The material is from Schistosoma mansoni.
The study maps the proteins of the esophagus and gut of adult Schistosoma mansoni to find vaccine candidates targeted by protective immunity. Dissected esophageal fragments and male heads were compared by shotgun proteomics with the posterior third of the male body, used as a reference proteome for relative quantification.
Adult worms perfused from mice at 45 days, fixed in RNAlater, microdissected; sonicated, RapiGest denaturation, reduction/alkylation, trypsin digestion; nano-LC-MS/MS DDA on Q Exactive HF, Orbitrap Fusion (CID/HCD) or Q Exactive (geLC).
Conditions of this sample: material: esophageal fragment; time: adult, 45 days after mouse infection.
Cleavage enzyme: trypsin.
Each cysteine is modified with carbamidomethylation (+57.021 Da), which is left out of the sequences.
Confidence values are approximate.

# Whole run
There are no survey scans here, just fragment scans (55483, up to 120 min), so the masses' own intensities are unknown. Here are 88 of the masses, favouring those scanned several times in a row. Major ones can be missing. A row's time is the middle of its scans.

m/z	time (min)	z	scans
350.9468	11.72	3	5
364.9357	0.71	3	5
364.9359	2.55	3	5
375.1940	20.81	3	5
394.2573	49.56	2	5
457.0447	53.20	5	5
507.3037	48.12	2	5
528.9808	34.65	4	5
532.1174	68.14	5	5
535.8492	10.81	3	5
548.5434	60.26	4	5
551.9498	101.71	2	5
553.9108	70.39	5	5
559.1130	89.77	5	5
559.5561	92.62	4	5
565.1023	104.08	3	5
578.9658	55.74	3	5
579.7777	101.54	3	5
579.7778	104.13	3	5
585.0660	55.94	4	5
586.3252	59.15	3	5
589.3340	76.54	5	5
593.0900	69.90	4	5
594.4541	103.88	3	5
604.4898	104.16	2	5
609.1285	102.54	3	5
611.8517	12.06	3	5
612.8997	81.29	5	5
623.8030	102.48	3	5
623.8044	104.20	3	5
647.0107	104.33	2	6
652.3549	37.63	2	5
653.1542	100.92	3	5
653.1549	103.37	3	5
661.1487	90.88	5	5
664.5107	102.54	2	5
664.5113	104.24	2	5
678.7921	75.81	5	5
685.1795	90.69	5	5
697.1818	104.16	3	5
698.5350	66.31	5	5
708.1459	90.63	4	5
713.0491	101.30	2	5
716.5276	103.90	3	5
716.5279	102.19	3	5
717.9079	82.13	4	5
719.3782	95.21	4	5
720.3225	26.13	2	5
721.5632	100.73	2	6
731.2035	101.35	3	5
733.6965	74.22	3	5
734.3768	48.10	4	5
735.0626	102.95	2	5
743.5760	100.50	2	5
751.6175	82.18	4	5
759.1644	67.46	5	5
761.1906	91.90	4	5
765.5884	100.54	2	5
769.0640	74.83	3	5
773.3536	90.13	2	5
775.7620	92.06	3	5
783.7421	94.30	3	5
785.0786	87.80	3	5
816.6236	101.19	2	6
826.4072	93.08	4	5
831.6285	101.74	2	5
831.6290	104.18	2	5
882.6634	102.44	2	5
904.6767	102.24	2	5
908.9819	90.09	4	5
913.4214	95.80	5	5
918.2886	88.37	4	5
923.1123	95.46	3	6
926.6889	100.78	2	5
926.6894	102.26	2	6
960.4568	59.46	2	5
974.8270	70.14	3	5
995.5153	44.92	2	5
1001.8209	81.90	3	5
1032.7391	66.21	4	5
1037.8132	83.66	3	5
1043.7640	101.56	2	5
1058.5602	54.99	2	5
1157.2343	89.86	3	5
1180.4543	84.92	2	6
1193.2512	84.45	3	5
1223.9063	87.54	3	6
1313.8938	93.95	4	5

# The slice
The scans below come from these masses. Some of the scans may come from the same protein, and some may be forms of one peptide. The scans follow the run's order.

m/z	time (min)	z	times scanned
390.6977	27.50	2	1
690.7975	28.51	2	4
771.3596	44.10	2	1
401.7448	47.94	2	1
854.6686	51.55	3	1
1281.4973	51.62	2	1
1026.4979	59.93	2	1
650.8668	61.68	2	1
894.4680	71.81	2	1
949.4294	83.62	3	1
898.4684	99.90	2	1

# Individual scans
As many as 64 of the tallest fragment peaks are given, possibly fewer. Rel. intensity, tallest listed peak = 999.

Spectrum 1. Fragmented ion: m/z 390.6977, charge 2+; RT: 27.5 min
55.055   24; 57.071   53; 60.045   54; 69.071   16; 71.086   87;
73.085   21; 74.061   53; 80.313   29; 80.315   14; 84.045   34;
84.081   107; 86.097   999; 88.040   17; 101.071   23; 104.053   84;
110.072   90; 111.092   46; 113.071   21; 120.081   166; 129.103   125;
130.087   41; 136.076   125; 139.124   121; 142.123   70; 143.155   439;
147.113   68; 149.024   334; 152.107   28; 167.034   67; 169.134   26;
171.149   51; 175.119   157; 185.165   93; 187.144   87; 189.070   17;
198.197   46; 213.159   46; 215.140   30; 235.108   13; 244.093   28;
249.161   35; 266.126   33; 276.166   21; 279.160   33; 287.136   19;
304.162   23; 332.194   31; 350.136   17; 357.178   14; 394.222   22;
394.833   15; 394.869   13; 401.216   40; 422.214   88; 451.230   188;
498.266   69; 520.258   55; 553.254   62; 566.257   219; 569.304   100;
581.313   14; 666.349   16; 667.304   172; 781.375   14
ID: no reliable match

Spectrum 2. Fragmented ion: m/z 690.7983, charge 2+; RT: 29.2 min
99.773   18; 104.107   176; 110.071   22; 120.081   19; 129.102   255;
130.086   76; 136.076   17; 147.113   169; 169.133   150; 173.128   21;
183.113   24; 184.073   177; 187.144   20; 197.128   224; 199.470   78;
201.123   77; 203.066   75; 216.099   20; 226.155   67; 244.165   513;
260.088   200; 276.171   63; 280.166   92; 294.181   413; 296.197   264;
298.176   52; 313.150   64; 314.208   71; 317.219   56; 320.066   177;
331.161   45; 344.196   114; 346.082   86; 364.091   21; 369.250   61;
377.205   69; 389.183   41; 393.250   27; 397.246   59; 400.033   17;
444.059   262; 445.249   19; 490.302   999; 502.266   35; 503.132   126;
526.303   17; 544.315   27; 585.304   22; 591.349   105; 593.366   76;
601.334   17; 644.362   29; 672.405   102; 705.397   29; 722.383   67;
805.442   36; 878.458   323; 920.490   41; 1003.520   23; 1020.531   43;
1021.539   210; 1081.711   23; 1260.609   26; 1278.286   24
ID: no peptide assigned

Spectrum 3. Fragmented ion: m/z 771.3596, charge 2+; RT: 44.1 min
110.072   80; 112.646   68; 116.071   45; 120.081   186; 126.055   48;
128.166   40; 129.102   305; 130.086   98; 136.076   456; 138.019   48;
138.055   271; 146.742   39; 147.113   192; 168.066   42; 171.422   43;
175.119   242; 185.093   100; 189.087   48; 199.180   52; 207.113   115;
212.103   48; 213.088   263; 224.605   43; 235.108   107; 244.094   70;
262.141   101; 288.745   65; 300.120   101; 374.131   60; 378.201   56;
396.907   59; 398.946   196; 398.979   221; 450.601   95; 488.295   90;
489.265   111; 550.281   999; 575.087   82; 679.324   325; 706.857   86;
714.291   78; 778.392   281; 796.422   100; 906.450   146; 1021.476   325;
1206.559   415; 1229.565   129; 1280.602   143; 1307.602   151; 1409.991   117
ID: YATGQDQVEPMFR
Certainty: near certain
Source protein: Protein argonaute-1 (A0A3Q0KUG5)
Marked peaks: 120.081 is immonium F; 136.076 is immonium Y; 175.119 is y1; 207.113 is a2; 235.108 is b2; 244.094 is QD internal; 550.281 is y4; 679.324 is y5; 778.392 is y6; 906.450 is y7; 1021.476 is y8; 1206.559 is y10; 1307.602 is y11

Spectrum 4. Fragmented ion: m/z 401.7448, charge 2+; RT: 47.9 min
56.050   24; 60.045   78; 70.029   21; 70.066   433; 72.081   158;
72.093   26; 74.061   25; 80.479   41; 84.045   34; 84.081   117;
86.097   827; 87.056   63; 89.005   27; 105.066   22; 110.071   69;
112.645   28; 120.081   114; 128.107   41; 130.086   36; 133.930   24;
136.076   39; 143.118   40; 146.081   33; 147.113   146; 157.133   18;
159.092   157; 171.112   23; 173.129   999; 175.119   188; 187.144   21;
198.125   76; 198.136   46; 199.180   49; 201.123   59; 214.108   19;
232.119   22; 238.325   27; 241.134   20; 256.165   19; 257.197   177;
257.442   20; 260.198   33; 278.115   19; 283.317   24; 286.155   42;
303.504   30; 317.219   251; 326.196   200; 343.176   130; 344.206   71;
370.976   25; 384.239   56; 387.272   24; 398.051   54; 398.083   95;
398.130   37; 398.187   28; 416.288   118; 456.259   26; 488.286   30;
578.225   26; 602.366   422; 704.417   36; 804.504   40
ID: SIWVGLK
Certainty: near certain
Source protein: C-type lectin domain-containing protein (A0A5K4F1D1)
Marked peaks: 60.045 is a1; 72.081 is immonium V; 84.081 is immonium K-NH3; 86.097 is immonium L/I; 130.086 is y1-NH3; 143.118 is GL-CO internal; 147.113 is y1; 159.092 is immonium W; 171.112 is GL internal; 173.129 is a2; 201.123 is b2; 260.198 is y2; 286.155 is WV internal; 317.219 is y3; 343.176 is WVG internal; 416.288 is y4; 456.259 is IWVG internal; 602.366 is y5

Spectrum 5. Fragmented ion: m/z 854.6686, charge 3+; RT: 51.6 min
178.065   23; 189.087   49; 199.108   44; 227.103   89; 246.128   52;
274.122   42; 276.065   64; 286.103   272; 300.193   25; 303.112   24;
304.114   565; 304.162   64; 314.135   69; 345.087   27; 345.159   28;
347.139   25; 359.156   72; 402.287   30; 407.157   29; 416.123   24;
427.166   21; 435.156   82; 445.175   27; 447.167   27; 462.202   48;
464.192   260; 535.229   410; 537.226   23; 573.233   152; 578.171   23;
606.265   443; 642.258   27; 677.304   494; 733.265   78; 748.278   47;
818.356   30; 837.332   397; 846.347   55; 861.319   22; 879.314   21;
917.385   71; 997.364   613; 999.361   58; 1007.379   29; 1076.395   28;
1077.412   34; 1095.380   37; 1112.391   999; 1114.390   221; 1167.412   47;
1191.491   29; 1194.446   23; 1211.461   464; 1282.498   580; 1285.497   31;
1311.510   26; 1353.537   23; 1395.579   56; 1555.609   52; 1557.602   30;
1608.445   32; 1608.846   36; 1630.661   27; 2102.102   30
ID: STDMPESMQCIAVDCCAAACER
Certainty: near certain
Source protein: Dynein light chain (A0A5K4FAR3)
Marked peaks: 189.087 is b2; 199.108 is PE-CO internal; 227.103 is PE internal; 246.128 is CI-CO internal; 274.122 is CI internal; 276.065 is DC internal; 286.103 is b3-H2O; 303.112 is CAA internal; 304.114 is b3; 304.162 is y2; 314.135 is PES internal; 345.159 is CIA internal; 347.139 is SMQ internal; 407.157 is a4; 435.156 is b4; 445.175 is TDMP internal; 447.167 is y3-NH3; 464.192 is y3; 535.229 is y4; 573.233 is PESMQ internal; 606.265 is y5; 677.304 is y6; 733.265 is PESMQC internal; 748.278 is b7; 837.332 is y7; 861.319 is b8-H2O; 879.314 is b8; 997.364 is y8; 1007.379 is b9; 1112.391 is y9; 1167.412 is b10; 1211.461 is y10; 1282.498 is y11; 1395.579 is y12; 1555.609 is y13

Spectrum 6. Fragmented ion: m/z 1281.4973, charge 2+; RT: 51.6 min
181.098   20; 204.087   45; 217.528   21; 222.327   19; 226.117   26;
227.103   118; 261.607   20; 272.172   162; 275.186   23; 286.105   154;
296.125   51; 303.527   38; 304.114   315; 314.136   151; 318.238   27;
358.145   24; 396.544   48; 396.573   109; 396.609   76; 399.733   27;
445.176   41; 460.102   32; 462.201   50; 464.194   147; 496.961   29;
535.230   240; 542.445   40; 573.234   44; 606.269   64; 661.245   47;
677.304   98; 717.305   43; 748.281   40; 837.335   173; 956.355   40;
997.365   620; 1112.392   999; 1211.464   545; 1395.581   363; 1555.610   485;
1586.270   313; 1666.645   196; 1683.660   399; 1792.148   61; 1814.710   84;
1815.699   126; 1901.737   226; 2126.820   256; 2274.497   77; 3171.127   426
The same neutral mass as scan 5, at another charge and at about the same time. The peaks in common include scan 5's y5, y6, y7, y8, y9, y10, y12 and y13.
ID: STDMPESMQCIAVDCCAAACER
Certainty: near certain
Source protein: Dynein light chain (A0A5K4FAR3)
Marked peaks: 227.103 is PE internal; 286.105 is b3-H2O; 296.125 is PES-H2O internal; 304.114 is b3; 314.136 is PES internal; 358.145 is MPE internal; 445.176 is TDMP internal; 464.194 is y3; 535.230 is y4; 573.234 is PESMQ internal; 606.269 is y5; 661.245 is b6; 677.304 is y6; 748.281 is b7; 837.335 is y7; 997.365 is y8; 1112.392 is y9; 1211.464 is y10; 1395.581 is y12; 1555.610 is y13; 1666.645 is y14-NH3; 1683.660 is y14; 1814.710 is y15; 1815.699 is y15 isotope; 1901.737 is y16

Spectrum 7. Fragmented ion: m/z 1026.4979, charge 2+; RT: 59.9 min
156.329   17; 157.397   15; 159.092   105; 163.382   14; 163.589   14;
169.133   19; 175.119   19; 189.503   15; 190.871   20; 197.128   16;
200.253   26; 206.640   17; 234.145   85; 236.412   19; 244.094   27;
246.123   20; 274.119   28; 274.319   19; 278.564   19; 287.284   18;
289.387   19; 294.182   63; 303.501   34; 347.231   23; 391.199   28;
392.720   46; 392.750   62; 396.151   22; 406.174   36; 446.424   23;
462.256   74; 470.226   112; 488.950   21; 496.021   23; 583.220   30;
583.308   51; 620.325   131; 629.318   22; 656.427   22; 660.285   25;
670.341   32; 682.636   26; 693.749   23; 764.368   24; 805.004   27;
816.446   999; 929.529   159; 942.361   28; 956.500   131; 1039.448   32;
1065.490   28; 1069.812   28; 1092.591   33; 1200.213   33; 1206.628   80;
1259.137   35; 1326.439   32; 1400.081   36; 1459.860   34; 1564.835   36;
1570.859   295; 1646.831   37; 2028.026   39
ID: WSDQTDINYIPVSADISK
Certainty: near certain
Source protein: C-type lectin domain-containing protein (A0A5K4F1D1)
Marked peaks: 159.092 is immonium W; 169.133 is PV-CO internal; 197.128 is PV internal; 234.145 is y2; 244.094 is DQ internal; 246.123 is a2; 274.119 is b2; 347.231 is y3; 391.199 is INY internal; 462.256 is y4; 470.226 is PVSAD internal; 583.308 is PVSADI internal; 620.325 is y6; 816.446 is y8; 929.529 is y9; 1092.591 is y10; 1206.628 is y11; 1646.831 is y15-NH3

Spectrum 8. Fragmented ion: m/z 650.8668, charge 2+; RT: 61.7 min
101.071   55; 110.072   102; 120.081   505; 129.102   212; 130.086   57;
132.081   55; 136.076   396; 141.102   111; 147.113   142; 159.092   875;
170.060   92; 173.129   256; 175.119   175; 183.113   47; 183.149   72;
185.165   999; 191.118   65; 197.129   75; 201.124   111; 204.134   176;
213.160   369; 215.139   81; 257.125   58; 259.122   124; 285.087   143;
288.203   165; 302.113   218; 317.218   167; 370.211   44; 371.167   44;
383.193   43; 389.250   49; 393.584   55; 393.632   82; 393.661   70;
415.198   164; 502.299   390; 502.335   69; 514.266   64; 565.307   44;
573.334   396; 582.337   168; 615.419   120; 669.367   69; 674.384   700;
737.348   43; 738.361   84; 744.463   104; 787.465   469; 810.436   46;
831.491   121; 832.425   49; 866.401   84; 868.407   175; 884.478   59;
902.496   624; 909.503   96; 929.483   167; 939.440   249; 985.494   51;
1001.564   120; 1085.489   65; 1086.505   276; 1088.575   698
ID: VLWDLTAGQLGK
Certainty: near certain
Source protein: Neuroendocrine differentiation factor, putative (G4LYN1)
Marked peaks: 101.071 is immonium Q; 129.102 is y1-H2O; 130.086 is y1-NH3; 147.113 is y1; 159.092 is immonium W; 185.165 is a2; 197.129 is LT-H2O internal; 204.134 is y2; 213.160 is b2; 215.139 is LT internal; 257.125 is AGQ internal; 302.113 is WD internal; 317.218 is y3; 370.211 is AGQL internal; 415.198 is LWD internal; 502.299 is y5; 514.266 is b4; 573.334 is y6; 674.384 is y7; 787.465 is y8; 884.478 is y9-H2O; 902.496 is y9; 1088.575 is y10

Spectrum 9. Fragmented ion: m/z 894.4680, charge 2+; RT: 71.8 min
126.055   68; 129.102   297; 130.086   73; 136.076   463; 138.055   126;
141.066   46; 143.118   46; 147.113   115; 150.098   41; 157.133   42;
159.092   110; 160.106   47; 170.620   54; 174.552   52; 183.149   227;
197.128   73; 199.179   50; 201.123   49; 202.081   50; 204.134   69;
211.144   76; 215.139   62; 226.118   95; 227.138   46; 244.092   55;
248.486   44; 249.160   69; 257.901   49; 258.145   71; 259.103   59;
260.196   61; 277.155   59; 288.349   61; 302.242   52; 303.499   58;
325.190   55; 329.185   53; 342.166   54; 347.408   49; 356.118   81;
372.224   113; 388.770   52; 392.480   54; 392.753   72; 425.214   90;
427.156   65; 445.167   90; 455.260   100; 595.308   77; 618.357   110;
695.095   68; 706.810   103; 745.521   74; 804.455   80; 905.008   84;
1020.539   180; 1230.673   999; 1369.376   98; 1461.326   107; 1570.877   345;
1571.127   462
ID: DASGGGLPISESVWTALK
Certainty: very likely
Source protein: C-type lectin domain-containing protein (A0A5K4F1D1)
Marked peaks: 129.102 is y1-H2O; 130.086 is y1-NH3; 147.113 is y1; 159.092 is immonium W; 202.081 is SGG internal; 259.103 is SGGG internal; 260.196 is y2; 427.156 is b6-H2O; 445.167 is b6; 618.357 is y5; 804.455 is y7; 1020.539 is y9; 1230.673 is y11

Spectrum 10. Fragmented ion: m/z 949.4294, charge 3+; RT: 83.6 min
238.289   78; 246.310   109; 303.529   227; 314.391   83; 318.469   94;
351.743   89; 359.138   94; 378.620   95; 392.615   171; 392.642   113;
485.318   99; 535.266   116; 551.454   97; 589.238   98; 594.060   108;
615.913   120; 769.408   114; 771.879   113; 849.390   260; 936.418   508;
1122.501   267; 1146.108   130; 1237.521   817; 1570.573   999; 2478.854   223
ID: IGPYCYSELLNDAIDWSNAESICR
Certainty: toss-up
Source protein: C-type lectin domain-containing protein (A0A5K4F1D1), if the peptide is right
Marked peaks: 535.266 is y4; 849.390 is y7; 936.418 is y8; 1122.501 is y9; 1237.521 is y10

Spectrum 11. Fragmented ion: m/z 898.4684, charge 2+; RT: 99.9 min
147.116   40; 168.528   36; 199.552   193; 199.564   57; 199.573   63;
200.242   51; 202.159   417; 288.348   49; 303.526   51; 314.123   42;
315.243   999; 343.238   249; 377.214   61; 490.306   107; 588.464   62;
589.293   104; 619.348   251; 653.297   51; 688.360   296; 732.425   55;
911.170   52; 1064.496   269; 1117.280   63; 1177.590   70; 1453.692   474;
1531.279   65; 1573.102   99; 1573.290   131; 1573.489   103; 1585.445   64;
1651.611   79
ID: not identified

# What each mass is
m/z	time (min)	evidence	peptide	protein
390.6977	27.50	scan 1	unknown	-
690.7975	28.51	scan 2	unknown	-
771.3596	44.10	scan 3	YATGQDQVEPMFR	Protein argonaute-1 (A0A3Q0KUG5)
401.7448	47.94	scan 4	SIWVGLK	C-type lectin domain-containing protein (A0A5K4F1D1)
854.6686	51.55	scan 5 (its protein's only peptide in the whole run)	STDMPESMQCIAVDCCAAACER	Dynein light chain (A0A5K4FAR3) (rests on one peptide)
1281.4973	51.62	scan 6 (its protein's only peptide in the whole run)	STDMPESMQCIAVDCCAAACER	Dynein light chain (A0A5K4FAR3) (rests on one peptide)
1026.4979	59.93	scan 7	WSDQTDINYIPVSADISK	C-type lectin domain-containing protein (A0A5K4F1D1)
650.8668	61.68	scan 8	VLWDLTAGQLGK	Neuroendocrine differentiation factor, putative (G4LYN1)
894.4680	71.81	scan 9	DASGGGLPISESVWTALK	C-type lectin domain-containing protein (A0A5K4F1D1)
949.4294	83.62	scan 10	IGPYCYSELLNDAIDWSNAESICR (uncertain)	C-type lectin domain-containing protein (A0A5K4F1D1), if the peptide is right
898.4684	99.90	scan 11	unknown	-

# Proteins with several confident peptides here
- Scans 4, 7 and 9: 3 peptides of C-type lectin domain-containing protein (A0A5K4F1D1). These scans cover residues 1025-1031, 1394-1411 and 1732-1749 of its 2153 residues. Scan 10 may belong here too.